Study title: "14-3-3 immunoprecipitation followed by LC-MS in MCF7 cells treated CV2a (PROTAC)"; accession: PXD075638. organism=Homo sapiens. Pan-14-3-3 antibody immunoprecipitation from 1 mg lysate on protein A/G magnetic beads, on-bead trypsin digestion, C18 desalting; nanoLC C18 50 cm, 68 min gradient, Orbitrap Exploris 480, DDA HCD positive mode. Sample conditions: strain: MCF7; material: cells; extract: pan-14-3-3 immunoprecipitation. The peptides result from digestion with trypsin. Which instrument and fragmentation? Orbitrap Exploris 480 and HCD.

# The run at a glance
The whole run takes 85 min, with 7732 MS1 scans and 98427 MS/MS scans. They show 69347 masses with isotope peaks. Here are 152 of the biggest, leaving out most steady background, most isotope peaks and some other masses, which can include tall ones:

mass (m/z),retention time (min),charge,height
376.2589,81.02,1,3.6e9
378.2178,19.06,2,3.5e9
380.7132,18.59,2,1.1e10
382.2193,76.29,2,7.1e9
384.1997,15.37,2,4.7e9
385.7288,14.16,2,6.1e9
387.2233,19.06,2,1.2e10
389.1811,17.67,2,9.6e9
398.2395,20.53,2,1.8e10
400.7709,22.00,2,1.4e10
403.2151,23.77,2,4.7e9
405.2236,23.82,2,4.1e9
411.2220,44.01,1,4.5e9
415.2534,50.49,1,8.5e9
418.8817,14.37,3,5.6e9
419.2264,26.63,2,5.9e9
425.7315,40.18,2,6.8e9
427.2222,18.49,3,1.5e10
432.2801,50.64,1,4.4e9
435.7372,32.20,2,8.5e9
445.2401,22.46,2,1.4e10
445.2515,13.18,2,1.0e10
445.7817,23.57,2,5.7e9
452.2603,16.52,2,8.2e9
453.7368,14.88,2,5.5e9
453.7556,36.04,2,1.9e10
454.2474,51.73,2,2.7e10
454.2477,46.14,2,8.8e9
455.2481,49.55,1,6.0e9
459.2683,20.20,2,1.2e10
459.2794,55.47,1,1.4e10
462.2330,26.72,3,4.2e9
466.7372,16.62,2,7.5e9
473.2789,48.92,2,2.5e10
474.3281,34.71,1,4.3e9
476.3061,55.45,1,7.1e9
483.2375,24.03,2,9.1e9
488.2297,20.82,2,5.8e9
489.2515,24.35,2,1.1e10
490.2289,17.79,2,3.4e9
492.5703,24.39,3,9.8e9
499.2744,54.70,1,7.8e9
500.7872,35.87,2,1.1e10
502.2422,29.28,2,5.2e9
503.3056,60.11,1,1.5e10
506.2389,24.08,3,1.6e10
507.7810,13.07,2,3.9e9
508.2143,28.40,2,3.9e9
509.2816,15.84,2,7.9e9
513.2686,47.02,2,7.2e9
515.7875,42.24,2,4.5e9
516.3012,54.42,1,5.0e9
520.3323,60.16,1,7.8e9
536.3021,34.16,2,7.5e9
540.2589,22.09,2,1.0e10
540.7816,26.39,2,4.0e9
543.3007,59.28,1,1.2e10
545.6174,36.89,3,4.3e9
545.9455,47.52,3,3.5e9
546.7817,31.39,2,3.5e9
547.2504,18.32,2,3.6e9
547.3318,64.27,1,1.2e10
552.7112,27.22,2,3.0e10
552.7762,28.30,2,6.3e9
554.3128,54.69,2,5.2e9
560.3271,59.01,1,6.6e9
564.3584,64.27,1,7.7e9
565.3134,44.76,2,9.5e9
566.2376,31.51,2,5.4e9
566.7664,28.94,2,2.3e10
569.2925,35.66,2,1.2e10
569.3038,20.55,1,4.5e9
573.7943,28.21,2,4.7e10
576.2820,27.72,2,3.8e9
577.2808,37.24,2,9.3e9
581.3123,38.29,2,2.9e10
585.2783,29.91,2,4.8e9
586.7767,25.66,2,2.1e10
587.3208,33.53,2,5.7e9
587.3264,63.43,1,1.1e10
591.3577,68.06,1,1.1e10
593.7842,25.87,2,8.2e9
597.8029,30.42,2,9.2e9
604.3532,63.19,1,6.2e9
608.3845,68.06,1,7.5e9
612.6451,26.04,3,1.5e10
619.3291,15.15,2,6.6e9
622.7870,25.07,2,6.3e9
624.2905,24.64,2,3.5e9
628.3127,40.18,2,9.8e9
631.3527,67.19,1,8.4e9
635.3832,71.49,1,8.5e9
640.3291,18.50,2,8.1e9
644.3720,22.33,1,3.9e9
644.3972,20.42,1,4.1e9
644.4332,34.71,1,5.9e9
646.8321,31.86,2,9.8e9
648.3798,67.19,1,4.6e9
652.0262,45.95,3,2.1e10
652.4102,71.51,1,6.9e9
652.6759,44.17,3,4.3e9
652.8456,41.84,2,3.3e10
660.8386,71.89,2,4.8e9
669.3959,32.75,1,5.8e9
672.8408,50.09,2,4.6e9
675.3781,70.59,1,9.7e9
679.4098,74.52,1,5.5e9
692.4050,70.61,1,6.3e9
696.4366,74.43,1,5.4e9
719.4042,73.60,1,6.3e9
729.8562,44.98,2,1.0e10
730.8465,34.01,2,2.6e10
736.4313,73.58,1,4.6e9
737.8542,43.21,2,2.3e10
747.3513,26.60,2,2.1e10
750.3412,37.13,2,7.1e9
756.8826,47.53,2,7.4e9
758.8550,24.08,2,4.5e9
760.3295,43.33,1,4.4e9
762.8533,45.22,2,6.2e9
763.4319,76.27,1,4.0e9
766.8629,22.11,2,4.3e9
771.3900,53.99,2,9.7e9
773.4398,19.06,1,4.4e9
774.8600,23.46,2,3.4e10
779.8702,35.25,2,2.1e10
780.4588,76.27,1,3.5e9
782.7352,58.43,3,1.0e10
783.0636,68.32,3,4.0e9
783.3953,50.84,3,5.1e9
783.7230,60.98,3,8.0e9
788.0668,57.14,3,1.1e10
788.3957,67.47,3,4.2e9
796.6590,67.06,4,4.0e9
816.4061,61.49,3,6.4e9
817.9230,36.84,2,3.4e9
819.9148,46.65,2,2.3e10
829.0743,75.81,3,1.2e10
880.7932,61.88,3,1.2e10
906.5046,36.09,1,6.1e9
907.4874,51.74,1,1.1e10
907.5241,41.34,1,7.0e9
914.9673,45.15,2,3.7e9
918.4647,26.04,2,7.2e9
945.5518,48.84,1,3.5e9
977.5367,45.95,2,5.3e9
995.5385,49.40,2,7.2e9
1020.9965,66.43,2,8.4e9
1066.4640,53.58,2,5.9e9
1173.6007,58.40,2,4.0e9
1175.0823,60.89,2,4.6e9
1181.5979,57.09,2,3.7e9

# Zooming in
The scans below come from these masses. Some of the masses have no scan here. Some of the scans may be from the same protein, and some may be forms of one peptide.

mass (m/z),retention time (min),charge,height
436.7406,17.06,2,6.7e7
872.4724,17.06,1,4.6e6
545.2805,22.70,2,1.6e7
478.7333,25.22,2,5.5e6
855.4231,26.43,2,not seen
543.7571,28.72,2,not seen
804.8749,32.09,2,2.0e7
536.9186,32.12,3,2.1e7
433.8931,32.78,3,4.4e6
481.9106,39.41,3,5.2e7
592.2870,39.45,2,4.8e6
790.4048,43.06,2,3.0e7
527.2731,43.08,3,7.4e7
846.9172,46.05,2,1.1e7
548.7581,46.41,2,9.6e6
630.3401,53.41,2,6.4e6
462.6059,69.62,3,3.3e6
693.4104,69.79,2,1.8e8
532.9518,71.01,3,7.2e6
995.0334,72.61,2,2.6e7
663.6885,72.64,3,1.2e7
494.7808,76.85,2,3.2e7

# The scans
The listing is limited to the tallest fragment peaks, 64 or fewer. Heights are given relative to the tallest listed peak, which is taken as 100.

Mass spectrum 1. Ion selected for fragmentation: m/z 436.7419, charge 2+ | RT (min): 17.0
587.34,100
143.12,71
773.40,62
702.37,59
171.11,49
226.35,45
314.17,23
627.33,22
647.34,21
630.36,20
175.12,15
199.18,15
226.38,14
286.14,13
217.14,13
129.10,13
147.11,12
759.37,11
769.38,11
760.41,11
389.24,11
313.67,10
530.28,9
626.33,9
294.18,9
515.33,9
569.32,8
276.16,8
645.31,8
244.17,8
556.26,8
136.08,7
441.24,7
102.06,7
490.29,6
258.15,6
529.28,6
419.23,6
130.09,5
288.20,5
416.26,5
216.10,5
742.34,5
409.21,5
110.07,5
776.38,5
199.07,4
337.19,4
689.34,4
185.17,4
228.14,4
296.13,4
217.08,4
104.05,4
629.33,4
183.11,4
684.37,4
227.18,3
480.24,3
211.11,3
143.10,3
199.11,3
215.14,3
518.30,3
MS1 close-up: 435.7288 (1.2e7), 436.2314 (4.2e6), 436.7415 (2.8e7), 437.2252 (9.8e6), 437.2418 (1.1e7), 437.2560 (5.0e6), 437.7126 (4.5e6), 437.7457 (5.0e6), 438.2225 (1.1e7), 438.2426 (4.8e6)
Peak annotations:
- y1, 147.11
- y2, 276.16
- y3, 389.24
- y4, 490.29
- y5, 587.34
- y5²⁺, 294.18
- y6, 702.37
- y7, 773.40
- b2, 171.11
- b3, 286.14
- y1-H2O, 129.10
- y1-NH3, 130.09
- y5-H2O, 569.32
- a2, 143.12
- a3, 258.15
- internal PT, 199.11
- internal TL, 215.14
- internal PTLE, 441.24
- immonium E, 102.06
Proposed peptide: VADPTLEK
ID confidence: 0.99
Other possibilities: n/a
Source protein: Inositol 1,4,5-trisphosphate-gated calcium channel ITPR3 (ITPR3, Q14573)

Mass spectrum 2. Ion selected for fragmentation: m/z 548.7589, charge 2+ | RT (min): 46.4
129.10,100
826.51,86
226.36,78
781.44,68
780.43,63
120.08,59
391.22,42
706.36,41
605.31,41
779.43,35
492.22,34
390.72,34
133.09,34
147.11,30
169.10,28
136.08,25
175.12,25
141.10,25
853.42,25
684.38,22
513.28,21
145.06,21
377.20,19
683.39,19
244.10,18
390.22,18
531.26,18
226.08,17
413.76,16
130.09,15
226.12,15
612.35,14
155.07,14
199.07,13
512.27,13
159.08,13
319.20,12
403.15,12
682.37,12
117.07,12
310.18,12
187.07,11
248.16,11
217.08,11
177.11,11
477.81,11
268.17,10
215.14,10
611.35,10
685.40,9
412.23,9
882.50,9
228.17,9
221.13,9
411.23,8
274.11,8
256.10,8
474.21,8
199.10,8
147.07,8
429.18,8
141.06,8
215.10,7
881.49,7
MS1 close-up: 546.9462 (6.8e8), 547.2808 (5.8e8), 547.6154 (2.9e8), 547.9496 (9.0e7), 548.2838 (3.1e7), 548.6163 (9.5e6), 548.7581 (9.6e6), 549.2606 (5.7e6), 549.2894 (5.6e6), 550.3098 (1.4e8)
Peak annotations:
- y1, 175.12
- y3, 377.20
- y4, 492.22
- y5, 605.31
- y6, 706.36
- y7, 853.42
- b2, 244.10
- b2-H2O, 226.08
- immonium F, 120.08
Proposed peptide: ENFTLDMAR
ID confidence: 0.99
Other possibilities: n/a
Source protein: Inositol 1,4,5-trisphosphate-gated calcium channel ITPR3 (ITPR3, Q14573)

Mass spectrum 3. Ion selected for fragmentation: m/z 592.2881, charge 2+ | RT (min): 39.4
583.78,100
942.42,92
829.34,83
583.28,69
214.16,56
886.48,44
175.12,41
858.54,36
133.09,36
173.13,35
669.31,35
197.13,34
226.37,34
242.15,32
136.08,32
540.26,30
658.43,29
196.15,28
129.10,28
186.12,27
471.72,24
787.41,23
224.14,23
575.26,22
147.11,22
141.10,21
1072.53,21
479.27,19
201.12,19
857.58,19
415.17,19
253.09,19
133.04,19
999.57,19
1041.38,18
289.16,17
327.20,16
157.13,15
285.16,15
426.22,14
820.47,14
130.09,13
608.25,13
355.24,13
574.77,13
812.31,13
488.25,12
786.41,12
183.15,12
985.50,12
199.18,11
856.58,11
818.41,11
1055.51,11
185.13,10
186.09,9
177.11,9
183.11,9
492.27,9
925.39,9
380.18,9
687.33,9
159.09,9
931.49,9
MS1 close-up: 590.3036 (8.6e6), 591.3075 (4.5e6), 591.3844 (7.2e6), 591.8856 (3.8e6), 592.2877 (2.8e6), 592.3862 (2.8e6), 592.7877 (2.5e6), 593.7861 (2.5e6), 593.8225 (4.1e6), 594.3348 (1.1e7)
Peak annotations:
- y1, 175.12
- y2, 289.16
- y3, 426.22
- y4, 540.26
- y5, 669.31
- y6, 829.34
- y6²⁺, 415.17
- y7, 942.42
- y7²⁺, 471.72
- y8, 1055.51
- b2, 242.15
- b3, 355.24
- y6-NH3, 812.31
- y7-NH3, 925.39
- b2-H2O, 224.14
- a2, 214.16
- parent-H2O²⁺, 583.28
- parent-NH3²⁺, 583.78
- immonium C(cam), 133.04
Proposed peptide: QLLC[+57.0215]ENHNR
ID confidence: 0.99
Other possibilities: n/a
Source protein: Inositol 1,4,5-trisphosphate-gated calcium channel ITPR3 (ITPR3, Q14573) (or a close relative)

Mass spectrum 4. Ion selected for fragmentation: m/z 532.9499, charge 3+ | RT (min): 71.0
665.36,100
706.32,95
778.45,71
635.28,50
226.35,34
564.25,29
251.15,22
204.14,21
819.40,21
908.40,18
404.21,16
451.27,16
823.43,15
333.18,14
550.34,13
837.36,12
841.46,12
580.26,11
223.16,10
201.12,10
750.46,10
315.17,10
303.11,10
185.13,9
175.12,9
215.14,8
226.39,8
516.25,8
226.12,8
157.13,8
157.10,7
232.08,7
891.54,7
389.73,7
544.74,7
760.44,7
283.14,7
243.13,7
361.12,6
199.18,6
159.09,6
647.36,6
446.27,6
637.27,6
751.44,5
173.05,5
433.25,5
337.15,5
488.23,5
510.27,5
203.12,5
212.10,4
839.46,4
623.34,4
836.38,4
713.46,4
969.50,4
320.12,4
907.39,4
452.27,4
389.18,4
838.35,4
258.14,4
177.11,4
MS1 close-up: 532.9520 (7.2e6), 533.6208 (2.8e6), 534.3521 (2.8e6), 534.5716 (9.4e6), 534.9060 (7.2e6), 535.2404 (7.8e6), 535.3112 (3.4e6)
Peak annotations:
- y2, 204.14
- y3, 333.18
- y4, 404.21
- y5, 564.25
- y6, 635.28
- y7, 706.32
- y8, 819.40
- b2, 251.15
- b4, 451.27
- b5, 550.34
- b6, 665.36
- b7, 778.45
- b7²⁺, 389.73
- b8²⁺, 446.27
- y3-H2O, 315.17
- b4-H2O, 433.25
- b7-H2O, 760.44
- a2, 223.16
- internal LA-CO, 157.13
- internal LA, 185.13
- internal IS, 201.12
- internal AC[+57.0215], 232.08
- internal AAC[+57.0215], 303.11
- internal C[+57.0215]AE, 361.12
Proposed peptide: HISLVDLLAAC[+57.0215]AEGK
ID confidence: 0.99
Other possibilities: n/a
Source protein: Inositol 1,4,5-trisphosphate-gated calcium channel ITPR3 (ITPR3, Q14573)

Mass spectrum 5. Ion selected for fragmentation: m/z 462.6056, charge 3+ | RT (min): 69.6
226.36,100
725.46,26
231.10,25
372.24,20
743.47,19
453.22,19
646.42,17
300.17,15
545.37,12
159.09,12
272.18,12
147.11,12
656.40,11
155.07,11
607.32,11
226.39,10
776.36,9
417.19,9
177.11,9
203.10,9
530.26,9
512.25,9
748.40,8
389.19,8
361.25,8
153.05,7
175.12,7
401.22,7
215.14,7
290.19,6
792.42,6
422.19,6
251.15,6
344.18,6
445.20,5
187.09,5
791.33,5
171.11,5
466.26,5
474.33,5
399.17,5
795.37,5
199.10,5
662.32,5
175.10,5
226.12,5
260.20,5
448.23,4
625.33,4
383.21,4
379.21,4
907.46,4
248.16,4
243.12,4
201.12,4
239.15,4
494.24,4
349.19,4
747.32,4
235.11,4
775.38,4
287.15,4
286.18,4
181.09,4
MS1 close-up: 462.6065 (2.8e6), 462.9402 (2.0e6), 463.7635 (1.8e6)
Peak annotations:
- y1, 147.11
- y2, 260.20
- y3, 361.25
- y4, 474.33
- y5, 545.37
- y6, 646.42
- y7, 743.47
- y7²⁺, 372.24
- b2, 300.17
- b3, 401.22
- b4, 530.26
- y7-H2O, 725.46
- b3-H2O, 383.21
- b4-H2O, 512.25
- b5-H2O, 625.33
- a2, 272.18
- internal TAI, 286.18
- internal TEI, 344.18
- immonium W, 159.09
Proposed peptide: LWTEIPTAITIK
ID confidence: 0.99
Other possibilities: n/a
Source protein: Inositol 1,4,5-trisphosphate-gated calcium channel ITPR3 (ITPR3, Q14573)

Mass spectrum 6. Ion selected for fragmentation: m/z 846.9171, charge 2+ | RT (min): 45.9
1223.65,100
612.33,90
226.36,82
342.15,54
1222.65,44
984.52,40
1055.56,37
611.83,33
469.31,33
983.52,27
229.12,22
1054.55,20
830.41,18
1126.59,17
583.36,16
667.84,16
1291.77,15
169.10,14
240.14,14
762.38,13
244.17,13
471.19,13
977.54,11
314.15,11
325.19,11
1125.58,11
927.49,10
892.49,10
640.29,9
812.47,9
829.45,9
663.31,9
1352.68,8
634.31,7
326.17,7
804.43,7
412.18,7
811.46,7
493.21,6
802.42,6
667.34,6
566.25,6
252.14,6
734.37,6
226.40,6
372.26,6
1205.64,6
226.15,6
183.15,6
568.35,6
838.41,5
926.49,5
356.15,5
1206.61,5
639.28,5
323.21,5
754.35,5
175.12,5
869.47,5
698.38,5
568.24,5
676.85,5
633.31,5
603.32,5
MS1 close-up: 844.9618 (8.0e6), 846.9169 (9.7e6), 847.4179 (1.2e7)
Peak annotations:
- y3, 372.26
- y4, 469.31
- y5, 583.36
- y6, 698.38
- y7, 811.46
- y8, 926.49
- y9, 983.52
- y10, 1054.55
- y11, 1125.58
- y12, 1222.65
- y12²⁺, 611.83
- b3, 342.15
- b4, 471.19
- b5, 568.24
- b6, 639.28
- y12-NH3²⁺, 603.32
- y13-H2O²⁺, 667.34
- a3, 314.15
- parent-NH3²⁺, 838.41
- internal PAA, 240.14
- internal PPK, 323.21
- internal VEP, 326.17
- internal PAAGD, 412.18
Proposed peptide: C[+39.9949]VVEPAAGDLDNPPKK
ID confidence: 0.70
Other possibilities: n/a
Source protein: Inositol 1,4,5-trisphosphate-gated calcium channel ITPR3 (ITPR3, Q14573), if the peptide is right

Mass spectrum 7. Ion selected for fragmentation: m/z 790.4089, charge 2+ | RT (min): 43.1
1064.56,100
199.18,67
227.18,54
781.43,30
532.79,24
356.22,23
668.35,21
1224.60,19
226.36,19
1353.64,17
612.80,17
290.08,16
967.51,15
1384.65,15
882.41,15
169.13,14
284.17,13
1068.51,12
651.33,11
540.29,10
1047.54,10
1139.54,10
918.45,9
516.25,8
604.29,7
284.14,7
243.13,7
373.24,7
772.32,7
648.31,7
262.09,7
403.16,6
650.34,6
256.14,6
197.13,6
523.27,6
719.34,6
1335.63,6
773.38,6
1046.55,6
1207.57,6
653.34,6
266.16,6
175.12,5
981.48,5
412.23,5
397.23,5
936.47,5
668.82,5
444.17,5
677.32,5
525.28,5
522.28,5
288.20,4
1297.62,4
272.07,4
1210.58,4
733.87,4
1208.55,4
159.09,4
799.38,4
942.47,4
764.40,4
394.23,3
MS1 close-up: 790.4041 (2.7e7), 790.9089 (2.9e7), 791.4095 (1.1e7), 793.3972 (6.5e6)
Peak annotations:
- y2, 284.17
- y3, 412.23
- y4, 540.29
- y5, 668.35
- y6, 781.43
- y7, 967.51
- y8, 1064.56
- y8²⁺, 532.79
- y9, 1224.60
- y9²⁺, 612.80
- y10, 1353.64
- y10²⁺, 677.32
- y11²⁺, 733.87
- b2, 227.18
- b3, 356.22
- b4, 516.25
- b6, 799.38
- y2-H2O, 266.16
- y4-H2O, 522.28
- y4-NH3, 523.27
- y5-NH3, 651.33
- y6-NH3, 764.40
- y8-NH3, 1047.54
- y9-NH3, 1207.57
- y9-NH3²⁺, 604.29
- y10-H2O, 1335.63
- a2, 199.18
- internal LE, 243.13
- internal PW-CO, 256.14
- internal EC[+57.0215]-CO, 262.09
- internal EC[+57.0215]-H2O, 272.07
- internal PW, 284.14
- internal EC[+57.0215], 290.08
- internal PWL, 397.23
- internal LEC[+57.0215], 403.16
- internal C[+57.0215]PW, 444.17
- internal PWLQ, 525.28
- internal PWLQQ, 653.34
- immonium W, 159.09
Proposed peptide: LLEC[+57.0215]PWLQQQHK
ID confidence: 0.99
Other possibilities: n/a
Source protein: Inositol 1,4,5-trisphosphate-gated calcium channel ITPR3 (ITPR3, Q14573)

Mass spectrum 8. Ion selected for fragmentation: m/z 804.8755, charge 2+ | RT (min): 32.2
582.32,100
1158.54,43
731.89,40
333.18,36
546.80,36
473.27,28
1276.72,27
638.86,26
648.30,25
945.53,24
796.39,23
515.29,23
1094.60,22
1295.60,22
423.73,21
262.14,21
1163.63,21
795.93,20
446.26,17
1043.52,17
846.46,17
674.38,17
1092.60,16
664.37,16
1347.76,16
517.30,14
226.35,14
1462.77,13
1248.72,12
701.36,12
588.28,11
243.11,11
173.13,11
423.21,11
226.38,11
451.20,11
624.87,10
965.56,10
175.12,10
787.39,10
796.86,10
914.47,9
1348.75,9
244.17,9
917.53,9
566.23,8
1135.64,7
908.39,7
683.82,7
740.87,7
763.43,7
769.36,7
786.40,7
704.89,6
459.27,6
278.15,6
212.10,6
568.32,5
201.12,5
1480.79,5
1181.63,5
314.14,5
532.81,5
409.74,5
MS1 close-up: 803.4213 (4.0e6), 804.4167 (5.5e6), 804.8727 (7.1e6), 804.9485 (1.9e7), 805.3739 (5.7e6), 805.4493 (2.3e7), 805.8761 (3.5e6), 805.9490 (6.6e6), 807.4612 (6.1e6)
Peak annotations:
- y1, 175.12
- y4, 588.28
- y5, 701.36
- y7, 914.47
- y8, 1043.52
- y9, 1158.54
- y10, 1295.60
- y10²⁺, 648.30
- y11²⁺, 683.82
- y13²⁺, 769.36
- b3, 243.11
- b4, 314.14
- b5, 451.20
- b6, 566.23
- b9, 908.39
- a5, 423.21
Proposed peptide: AGNAHDENVLSYYR
ID confidence: 0.99
Other possibilities: n/a
Source protein: Inositol 1,4,5-trisphosphate-gated calcium channel ITPR3 (ITPR3, Q14573)
Likely also present: SLGTRPPHVFAIADK (2+, m/z 804.94): b2 201.12, y2 262.14, y3 333.18, y4 446.26, b5 515.29, y5 517.30, y6 664.37, y7 763.43, b8 846.46, b9 945.53, b10 1092.60, y10 1094.60, b11 1163.63, b12 1276.72, b13 1347.76, b14 1462.77

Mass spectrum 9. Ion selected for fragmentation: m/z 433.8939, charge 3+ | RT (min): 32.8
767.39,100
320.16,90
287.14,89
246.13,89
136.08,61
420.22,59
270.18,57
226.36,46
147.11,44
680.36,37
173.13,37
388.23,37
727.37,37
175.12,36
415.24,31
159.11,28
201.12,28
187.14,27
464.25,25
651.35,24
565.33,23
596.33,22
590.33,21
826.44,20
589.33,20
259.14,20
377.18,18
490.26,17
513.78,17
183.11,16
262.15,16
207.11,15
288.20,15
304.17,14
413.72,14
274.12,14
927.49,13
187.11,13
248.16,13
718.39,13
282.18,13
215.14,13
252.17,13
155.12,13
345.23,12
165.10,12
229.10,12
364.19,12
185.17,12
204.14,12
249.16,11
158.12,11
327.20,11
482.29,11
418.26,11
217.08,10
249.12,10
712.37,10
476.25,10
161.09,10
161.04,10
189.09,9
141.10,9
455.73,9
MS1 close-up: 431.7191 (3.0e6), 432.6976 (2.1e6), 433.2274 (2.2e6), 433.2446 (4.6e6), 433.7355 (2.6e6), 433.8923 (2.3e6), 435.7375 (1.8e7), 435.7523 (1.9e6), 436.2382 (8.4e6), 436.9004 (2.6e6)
Peak annotations:
- y1, 175.12
- y2, 288.20
- y3, 345.23
- y4, 482.29
- y5, 596.33
- y6, 727.37
- y6²⁺, 364.19
- y7, 826.44
- y7²⁺, 413.72
- y8, 927.49
- y8²⁺, 464.25
- y9²⁺, 513.78
- b2, 274.12
- y8-NH3²⁺, 455.73
- a2, 246.13
Proposed peptide: C[+57.0215]IVTVMNHGLR
ID confidence: 0.99
Other possibilities: n/a
Source protein: Inositol 1,4,5-trisphosphate-gated calcium channel ITPR3 (ITPR3, Q14573)

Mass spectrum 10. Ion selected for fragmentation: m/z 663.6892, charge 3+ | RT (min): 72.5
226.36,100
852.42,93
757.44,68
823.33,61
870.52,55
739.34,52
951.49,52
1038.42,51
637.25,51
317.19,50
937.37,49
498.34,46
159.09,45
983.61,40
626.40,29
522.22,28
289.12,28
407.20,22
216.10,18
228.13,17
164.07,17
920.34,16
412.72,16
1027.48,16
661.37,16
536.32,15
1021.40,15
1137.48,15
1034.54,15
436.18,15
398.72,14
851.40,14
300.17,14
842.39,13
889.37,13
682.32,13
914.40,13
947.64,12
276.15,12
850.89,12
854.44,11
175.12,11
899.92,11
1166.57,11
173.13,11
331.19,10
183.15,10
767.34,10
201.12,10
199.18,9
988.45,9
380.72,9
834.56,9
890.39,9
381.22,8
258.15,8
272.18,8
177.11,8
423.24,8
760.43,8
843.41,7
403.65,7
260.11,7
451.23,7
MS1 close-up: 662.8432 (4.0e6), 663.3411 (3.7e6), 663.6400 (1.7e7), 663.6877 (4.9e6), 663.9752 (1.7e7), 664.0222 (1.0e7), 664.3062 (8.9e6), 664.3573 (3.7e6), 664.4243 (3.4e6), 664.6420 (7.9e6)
Peak annotations:
- y1, 175.12
- y4, 498.34
- y5, 626.40
- y6, 757.44
- y7, 870.52
- y8, 983.61
- b2, 228.13
- b9-H2O, 889.37
- b10-H2O, 988.45
Proposed peptide: VQSSEMGTSVLIMQPILR
ID confidence: 0.90
Other possibilities: n/a
Source protein: Inositol 1,4,5-trisphosphate-gated calcium channel ITPR3 (ITPR3, Q14573)

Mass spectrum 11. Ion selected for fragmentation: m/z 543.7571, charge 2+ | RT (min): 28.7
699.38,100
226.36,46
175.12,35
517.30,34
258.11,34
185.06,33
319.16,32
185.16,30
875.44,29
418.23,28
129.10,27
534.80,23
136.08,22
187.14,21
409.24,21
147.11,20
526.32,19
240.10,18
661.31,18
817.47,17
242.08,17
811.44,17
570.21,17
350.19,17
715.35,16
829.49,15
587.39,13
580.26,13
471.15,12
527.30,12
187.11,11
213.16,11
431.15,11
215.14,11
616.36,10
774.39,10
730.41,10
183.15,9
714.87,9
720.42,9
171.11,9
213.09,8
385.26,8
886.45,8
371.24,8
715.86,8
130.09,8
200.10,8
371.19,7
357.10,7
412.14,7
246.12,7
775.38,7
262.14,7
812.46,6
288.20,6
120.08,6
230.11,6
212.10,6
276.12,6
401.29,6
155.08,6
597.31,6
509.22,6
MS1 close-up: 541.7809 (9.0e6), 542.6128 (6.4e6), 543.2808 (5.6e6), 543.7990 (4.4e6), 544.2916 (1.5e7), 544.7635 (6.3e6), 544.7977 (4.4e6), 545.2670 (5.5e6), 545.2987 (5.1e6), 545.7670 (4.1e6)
Peak annotations:
- y1, 147.11
- y2, 262.14
- y3, 319.16
- y4, 418.23
- y5, 517.30
- y6, 616.36
- y7, 730.41
- b2, 185.06
- b3, 242.08
- b4, 357.10
- b5, 471.15
- b6, 570.21
- y1-H2O, 129.10
- y1-NH3, 130.09
- internal VVGD, 371.19
Proposed peptide: SN[-17.0265]GDNVVVGDK
ID confidence: 0.70
Other possibilities: n/a
Source protein: Inositol 1,4,5-trisphosphate-gated calcium channel ITPR3 (ITPR3, Q14573), if the peptide is right

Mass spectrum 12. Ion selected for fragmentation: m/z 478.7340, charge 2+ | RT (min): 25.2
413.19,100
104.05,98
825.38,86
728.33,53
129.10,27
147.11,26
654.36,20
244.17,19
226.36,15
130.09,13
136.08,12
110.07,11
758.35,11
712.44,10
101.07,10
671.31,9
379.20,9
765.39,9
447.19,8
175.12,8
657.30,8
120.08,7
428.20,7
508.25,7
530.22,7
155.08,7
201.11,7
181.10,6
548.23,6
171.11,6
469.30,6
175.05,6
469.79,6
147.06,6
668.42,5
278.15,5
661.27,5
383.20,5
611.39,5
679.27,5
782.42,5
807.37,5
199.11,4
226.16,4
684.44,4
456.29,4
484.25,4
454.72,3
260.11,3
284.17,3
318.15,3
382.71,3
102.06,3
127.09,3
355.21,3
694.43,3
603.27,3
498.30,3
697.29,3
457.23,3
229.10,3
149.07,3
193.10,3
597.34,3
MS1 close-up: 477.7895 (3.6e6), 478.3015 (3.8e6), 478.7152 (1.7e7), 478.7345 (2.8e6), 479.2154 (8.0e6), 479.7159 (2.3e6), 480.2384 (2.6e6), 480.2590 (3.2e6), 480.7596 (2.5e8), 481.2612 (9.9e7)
Peak annotations:
- y1, 147.11
- y2, 284.17
- y3, 355.21
- y4, 484.25
- y5, 597.34
- y6, 654.36
- y7, 782.42
- b1, 175.05
- y1-H2O, 129.10
- y1-NH3, 130.09
- y7-NH3, 765.39
- y7-H2O²⁺, 382.71
- y7-NH3²⁺, 383.20
- a1, 147.06
- immonium Q, 101.07
- immonium E, 102.06
- immonium M, 104.05
- immonium H, 110.07
Proposed peptide: [+43.0058]-MQGLEAHK
ID confidence: 0.90
Other possibilities: n/a
Source protein: Tricarboxylate transport protein, mitochondrial (SLC25A1, P53007)

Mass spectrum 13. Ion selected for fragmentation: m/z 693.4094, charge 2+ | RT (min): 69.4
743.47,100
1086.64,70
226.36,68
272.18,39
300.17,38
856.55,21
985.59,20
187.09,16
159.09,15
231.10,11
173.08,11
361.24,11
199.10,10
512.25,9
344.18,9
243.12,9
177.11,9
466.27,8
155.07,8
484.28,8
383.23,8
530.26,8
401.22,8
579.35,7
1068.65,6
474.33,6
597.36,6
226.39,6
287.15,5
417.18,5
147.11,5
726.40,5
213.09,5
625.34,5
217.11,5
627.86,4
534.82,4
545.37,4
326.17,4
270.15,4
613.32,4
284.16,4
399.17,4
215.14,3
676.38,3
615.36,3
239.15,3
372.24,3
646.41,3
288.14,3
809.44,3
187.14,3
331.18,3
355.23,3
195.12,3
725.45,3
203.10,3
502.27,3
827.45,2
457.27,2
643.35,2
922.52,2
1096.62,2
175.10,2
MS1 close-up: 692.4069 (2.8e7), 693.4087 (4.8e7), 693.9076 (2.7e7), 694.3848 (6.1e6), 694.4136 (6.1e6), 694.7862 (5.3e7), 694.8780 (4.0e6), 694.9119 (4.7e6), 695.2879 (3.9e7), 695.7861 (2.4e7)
Same neutral mass as scan 5, at another charge and at about the same time. The peaks in common include that scan's b4, y1, y3, y4, y5, y6, y7 and y7²⁺.
Peak annotations:
- y1, 147.11
- y3, 361.24
- y4, 474.33
- y5, 545.37
- y6, 646.41
- y7, 743.47
- y7²⁺, 372.24
- y8, 856.55
- y9, 985.59
- y10, 1086.64
- b2, 300.17
- b3, 401.22
- b4, 530.26
- b5, 643.35
- y7-H2O, 725.45
- y10-H2O²⁺, 534.82
- y11-H2O²⁺, 627.86
- b4-H2O, 512.25
- a2, 272.18
- a4, 502.27
- internal IT-CO, 187.14
- internal TE-CO, 203.10
- internal TE-H2O, 213.09
- internal IT, 215.14
- internal TE, 231.10
- internal WT, 288.14
- internal TEI-H2O, 326.17
- internal TEI, 344.18
- internal IPTA, 383.23
- internal WTE-H2O, 399.17
- internal WTE, 417.18
- internal PTAIT, 484.28
- immonium W, 159.09
Proposed peptide: LWTEIPTAITIK
ID confidence: 0.99
Other possibilities: n/a
Source protein: Inositol 1,4,5-trisphosphate-gated calcium channel ITPR3 (ITPR3, Q14573)

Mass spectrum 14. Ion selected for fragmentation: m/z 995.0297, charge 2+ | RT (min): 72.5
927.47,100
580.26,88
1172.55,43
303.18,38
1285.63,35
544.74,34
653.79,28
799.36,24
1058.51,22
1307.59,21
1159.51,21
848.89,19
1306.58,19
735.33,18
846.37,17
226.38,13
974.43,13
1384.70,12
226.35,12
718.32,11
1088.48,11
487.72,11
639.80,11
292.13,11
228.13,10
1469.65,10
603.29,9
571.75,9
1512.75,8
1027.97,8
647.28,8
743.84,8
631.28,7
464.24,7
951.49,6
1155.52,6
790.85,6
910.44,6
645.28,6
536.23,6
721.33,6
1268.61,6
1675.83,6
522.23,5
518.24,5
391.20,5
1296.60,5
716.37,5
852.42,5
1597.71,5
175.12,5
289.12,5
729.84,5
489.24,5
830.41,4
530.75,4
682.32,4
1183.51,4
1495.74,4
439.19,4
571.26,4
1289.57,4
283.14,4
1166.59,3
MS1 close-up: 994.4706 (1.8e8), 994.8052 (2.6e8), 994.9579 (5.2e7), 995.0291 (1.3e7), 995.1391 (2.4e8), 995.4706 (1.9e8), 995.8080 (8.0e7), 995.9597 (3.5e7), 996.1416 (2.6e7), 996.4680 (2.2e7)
Peak annotations:
- y1, 175.12
- b2, 228.13
Proposed peptide: VQSSEMGTSVLIMQPILR
ID confidence: 0.50
Other possibilities: n/a
Source protein: Inositol 1,4,5-trisphosphate-gated calcium channel ITPR3 (ITPR3, Q14573), if the peptide is right

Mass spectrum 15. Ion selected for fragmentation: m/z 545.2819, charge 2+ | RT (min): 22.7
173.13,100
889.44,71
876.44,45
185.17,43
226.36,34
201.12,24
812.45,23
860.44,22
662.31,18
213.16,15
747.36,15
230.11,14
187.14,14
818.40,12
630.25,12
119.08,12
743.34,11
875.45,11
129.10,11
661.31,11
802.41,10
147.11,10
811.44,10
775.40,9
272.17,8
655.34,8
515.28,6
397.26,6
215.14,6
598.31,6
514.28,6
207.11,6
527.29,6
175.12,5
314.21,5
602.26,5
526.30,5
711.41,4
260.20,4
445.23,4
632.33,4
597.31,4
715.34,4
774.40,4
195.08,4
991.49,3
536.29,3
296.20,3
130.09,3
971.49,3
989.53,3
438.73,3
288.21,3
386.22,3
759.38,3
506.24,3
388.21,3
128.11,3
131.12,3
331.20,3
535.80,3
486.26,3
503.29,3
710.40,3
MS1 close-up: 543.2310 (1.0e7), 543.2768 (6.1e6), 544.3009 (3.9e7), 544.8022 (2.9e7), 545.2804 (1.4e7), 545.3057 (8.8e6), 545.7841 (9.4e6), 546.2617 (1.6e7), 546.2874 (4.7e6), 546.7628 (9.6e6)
Peak annotations:
- y1, 147.11
- y2, 260.20
- y3, 397.26
- y4, 526.30
- y5, 655.34
- y6, 802.41
- y7, 889.44
- y7²⁺, 445.23
- b2, 201.12
- y1-H2O, 129.10
- y1-NH3, 130.09
- y8-NH3, 971.49
- a2, 173.13
Proposed peptide: TVSFEEHIK
ID confidence: 0.99
Other possibilities: n/a
Source protein: Inositol 1,4,5-trisphosphate-gated calcium channel ITPR3 (ITPR3, Q14573) (or a close relative)
Likely also present: VITIM[+15.9949]QNPR (2+, m/z 544.30): y1 175.12, b2 213.16, y2 272.17, b3 314.21, y3 386.22, y4 514.28, y5 661.31, y7 875.45

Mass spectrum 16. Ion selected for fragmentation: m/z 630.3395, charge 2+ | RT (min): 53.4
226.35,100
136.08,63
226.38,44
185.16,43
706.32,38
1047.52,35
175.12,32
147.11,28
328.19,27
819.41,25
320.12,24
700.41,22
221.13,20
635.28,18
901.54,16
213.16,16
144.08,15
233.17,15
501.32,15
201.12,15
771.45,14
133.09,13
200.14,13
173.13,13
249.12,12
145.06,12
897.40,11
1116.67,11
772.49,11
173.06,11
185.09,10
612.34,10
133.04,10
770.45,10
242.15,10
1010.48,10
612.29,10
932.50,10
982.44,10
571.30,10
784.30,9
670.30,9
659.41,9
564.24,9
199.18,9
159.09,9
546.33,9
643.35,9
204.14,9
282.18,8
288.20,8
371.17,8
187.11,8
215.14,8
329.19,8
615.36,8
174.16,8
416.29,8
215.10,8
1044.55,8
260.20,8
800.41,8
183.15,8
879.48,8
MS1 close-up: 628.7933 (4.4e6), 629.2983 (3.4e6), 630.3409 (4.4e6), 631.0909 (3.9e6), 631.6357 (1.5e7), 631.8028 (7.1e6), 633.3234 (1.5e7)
Against scan 4, the neutral mass is about 337.16 Da lighter. Shared peaks include that scan's y2, y5, y6, y7 and y8.
Peak annotations:
- y1, 147.11
- y2, 204.14
- y5, 564.24
- y6, 635.28
- y7, 706.32
- y8, 819.41
- y9, 932.50
- y10, 1047.52
- b2, 213.16
- b3, 328.19
- y2-NH3, 187.11
- a2, 185.16
- immonium C(cam), 133.04
Proposed peptide: LVDLLAAC[+57.0215]AEGK
ID confidence: 0.99
Other possibilities: n/a
Source protein: Inositol 1,4,5-trisphosphate-gated calcium channel ITPR3 (ITPR3, Q14573)

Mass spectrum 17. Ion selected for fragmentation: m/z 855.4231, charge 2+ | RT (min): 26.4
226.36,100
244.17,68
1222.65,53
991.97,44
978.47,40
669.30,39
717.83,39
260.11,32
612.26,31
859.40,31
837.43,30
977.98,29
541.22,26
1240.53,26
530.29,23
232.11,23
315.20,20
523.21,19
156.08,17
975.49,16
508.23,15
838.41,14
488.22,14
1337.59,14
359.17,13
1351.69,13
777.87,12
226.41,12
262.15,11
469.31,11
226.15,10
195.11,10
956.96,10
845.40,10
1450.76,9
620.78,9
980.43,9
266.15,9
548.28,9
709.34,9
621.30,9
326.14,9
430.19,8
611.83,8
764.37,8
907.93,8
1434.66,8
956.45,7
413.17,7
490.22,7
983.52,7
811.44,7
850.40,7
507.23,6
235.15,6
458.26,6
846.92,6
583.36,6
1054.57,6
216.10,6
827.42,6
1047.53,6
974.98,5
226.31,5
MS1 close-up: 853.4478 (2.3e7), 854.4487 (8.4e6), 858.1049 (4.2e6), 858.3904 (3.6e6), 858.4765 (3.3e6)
Peak annotations:
- y4, 469.31
- y5, 583.36
- y9, 983.52
- y10, 1054.57
- y12, 1222.65
- y12²⁺, 611.83
- y13, 1351.69
- y14, 1450.76
- b2, 260.11
- b3, 359.17
- b4, 488.22
- b7-H2O, 709.34
- a2, 232.11
- parent-NH3²⁺, 846.92
Proposed peptide: C[+57.0215]VVEPAAGDLDNPPKK
ID confidence: 0.70
Other possibilities: C[+57.0215]VVEPAAGDLDNPKPK, probability 0.15
Source protein: Inositol 1,4,5-trisphosphate-gated calcium channel ITPR3 (ITPR3, Q14573), if the peptide is right

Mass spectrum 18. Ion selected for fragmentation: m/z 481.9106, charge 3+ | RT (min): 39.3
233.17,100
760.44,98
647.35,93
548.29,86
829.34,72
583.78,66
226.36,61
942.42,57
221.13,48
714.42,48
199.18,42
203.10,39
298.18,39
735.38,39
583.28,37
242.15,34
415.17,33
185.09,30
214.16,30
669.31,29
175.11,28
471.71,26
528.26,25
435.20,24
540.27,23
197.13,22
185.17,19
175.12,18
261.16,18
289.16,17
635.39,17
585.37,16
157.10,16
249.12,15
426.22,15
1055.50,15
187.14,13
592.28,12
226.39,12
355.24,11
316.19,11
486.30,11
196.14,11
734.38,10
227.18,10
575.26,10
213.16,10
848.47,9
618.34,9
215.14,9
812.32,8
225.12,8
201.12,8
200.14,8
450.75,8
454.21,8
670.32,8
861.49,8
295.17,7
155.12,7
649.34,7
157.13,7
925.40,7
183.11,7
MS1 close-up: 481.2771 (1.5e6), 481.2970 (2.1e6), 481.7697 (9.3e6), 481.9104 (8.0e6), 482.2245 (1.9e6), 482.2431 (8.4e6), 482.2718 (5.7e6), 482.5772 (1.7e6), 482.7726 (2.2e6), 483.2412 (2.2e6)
Against scan 3, this peptide measures about 260.15 Da heavier. Shared peaks include that scan's y3, y4, y5, y6, y6²⁺, y7, y7²⁺ and y8.
Peak annotations:
- y1, 175.12
- y2, 289.16
- y3, 426.22
- y4, 540.27
- y5, 669.31
- y6, 829.34
- y6²⁺, 415.17
- y7, 942.42
- y7²⁺, 471.71
- y8, 1055.50
- y8²⁺, 528.26
- y9²⁺, 592.28
- b2, 261.16
- y7-NH3, 925.40
- y9-H2O²⁺, 583.28
- y9-NH3²⁺, 583.78
- a2, 233.17
- internal LQL, 355.24
Proposed peptide: FLQLLC[+57.0215]ENHNR
ID confidence: 0.99
Other possibilities: n/a
Source protein: Inositol 1,4,5-trisphosphate-gated calcium channel ITPR3 (ITPR3, Q14573) (or a close relative)
Likely also present: TTLVIMER (2+, m/z 481.77): b2 203.10, b3 316.19, y3 435.20, y4 548.29, y5 647.35, y6 760.44, y7 861.49

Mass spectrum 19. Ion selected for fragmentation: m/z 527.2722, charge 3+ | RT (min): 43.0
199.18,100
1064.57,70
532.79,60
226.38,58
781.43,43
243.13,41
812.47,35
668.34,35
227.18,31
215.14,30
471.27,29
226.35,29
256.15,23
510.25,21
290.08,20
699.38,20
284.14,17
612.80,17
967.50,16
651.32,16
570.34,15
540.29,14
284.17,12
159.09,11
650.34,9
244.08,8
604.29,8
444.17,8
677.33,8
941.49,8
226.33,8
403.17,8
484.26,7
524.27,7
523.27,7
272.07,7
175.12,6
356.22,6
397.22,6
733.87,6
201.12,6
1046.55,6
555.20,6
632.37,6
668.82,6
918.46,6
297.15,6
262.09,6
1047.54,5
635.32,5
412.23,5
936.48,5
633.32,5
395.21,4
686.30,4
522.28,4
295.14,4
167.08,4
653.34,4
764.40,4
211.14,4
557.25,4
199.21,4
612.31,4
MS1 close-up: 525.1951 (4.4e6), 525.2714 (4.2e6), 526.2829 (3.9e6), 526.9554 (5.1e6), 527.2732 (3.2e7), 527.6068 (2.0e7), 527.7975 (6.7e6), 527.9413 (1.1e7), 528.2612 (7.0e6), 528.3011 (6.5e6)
The same neutral mass as scan 7, in a different charge state and at about the same time. Shared peaks include scan 7's y5, y6, y7, y8, y8²⁺, y9²⁺, y10²⁺ and y11²⁺.
Peak annotations:
- y2, 284.17
- y3, 412.23
- y4, 540.29
- y5, 668.34
- y6, 781.43
- y7, 967.50
- y7²⁺, 484.26
- y8, 1064.57
- y8²⁺, 532.79
- y9²⁺, 612.80
- y10²⁺, 677.33
- y11²⁺, 733.87
- b2, 227.18
- b3, 356.22
- y3-NH3, 395.21
- y4-H2O, 522.28
- y4-NH3, 523.27
- y5-NH3, 651.32
- y6-NH3, 764.40
- y8-NH3, 1047.54
- y8-NH3²⁺, 524.27
- y9-NH3²⁺, 604.29
- y10-NH3²⁺, 668.82
- a2, 199.18
- internal PW-CO, 256.15
- internal EC[+57.0215]-CO, 262.09
- internal EC[+57.0215]-H2O, 272.07
- internal PW, 284.14
- internal EC[+57.0215], 290.08
- internal PWL, 397.22
- internal LEC[+57.0215], 403.17
- internal C[+57.0215]PW, 444.17
- internal C[+57.0215]PWL, 557.25
- internal PWLQQ, 653.34
- immonium W, 159.09
Proposed peptide: LLEC[+57.0215]PWLQQQHK
ID confidence: 0.99
Other possibilities: n/a
Source protein: Inositol 1,4,5-trisphosphate-gated calcium channel ITPR3 (ITPR3, Q14573)
Likely also present: LELEVPQAR (2+, m/z 527.80): y1 175.12, b2 243.13, y4 471.27, y5 570.34, y6 699.38, y7 812.47

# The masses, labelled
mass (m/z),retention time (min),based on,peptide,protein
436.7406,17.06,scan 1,VADPTLEK,ITPR3
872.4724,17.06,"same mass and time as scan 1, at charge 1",VADPTLEK,ITPR3
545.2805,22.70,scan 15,TVSFEEHIK,ITPR3 (or a close relative)
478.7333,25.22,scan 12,[+43.0058]-MQGLEAHK,SLC25A1
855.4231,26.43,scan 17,C[+57.0215]VVEPAAGDLDNPPKK (uncertain),"ITPR3, if the peptide is right"
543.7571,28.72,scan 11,SN[-17.0265]GDNVVVGDK (uncertain),"ITPR3, if the peptide is right"
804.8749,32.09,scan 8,AGNAHDENVLSYYR,ITPR3
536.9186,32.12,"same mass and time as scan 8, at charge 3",AGNAHDENVLSYYR,ITPR3
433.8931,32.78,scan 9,C[+57.0215]IVTVMNHGLR,ITPR3
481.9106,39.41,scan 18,FLQLLC[+57.0215]ENHNR,ITPR3 (or a close relative)
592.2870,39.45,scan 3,QLLC[+57.0215]ENHNR,ITPR3 (or a close relative)
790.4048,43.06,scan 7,LLEC[+57.0215]PWLQQQHK,ITPR3
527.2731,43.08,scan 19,LLEC[+57.0215]PWLQQQHK,ITPR3
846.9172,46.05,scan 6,C[+39.9949]VVEPAAGDLDNPPKK (uncertain),"ITPR3, if the peptide is right"
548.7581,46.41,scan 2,ENFTLDMAR,ITPR3
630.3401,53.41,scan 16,LVDLLAAC[+57.0215]AEGK,ITPR3
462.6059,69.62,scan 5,LWTEIPTAITIK,ITPR3
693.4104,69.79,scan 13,LWTEIPTAITIK,ITPR3
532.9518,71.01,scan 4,HISLVDLLAAC[+57.0215]AEGK,ITPR3
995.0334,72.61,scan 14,VQSSEMGTSVLIMQPILR (uncertain),"ITPR3, if the peptide is right"
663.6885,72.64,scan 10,VQSSEMGTSVLIMQPILR,ITPR3
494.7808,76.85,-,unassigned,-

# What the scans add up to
- Scans 1, 2, 3, 4, 5, 7, 8, 9, 10, 13, 15, 16, 18 and 19: 12 peptides of Inositol 1,4,5-trisphosphate-gated calcium channel ITPR3 (ITPR3, Q14573). These scans cover residues 717-730, 802-813, 1365-1379, 1442-1450, 1459-1466, 1508-1519, 1858-1886, 2461-2471 and 2552-2560 of its 2671 residues. 3 of the peptides could also come from a close relative. Scans 6, 11, 14 and 17 may belong here too.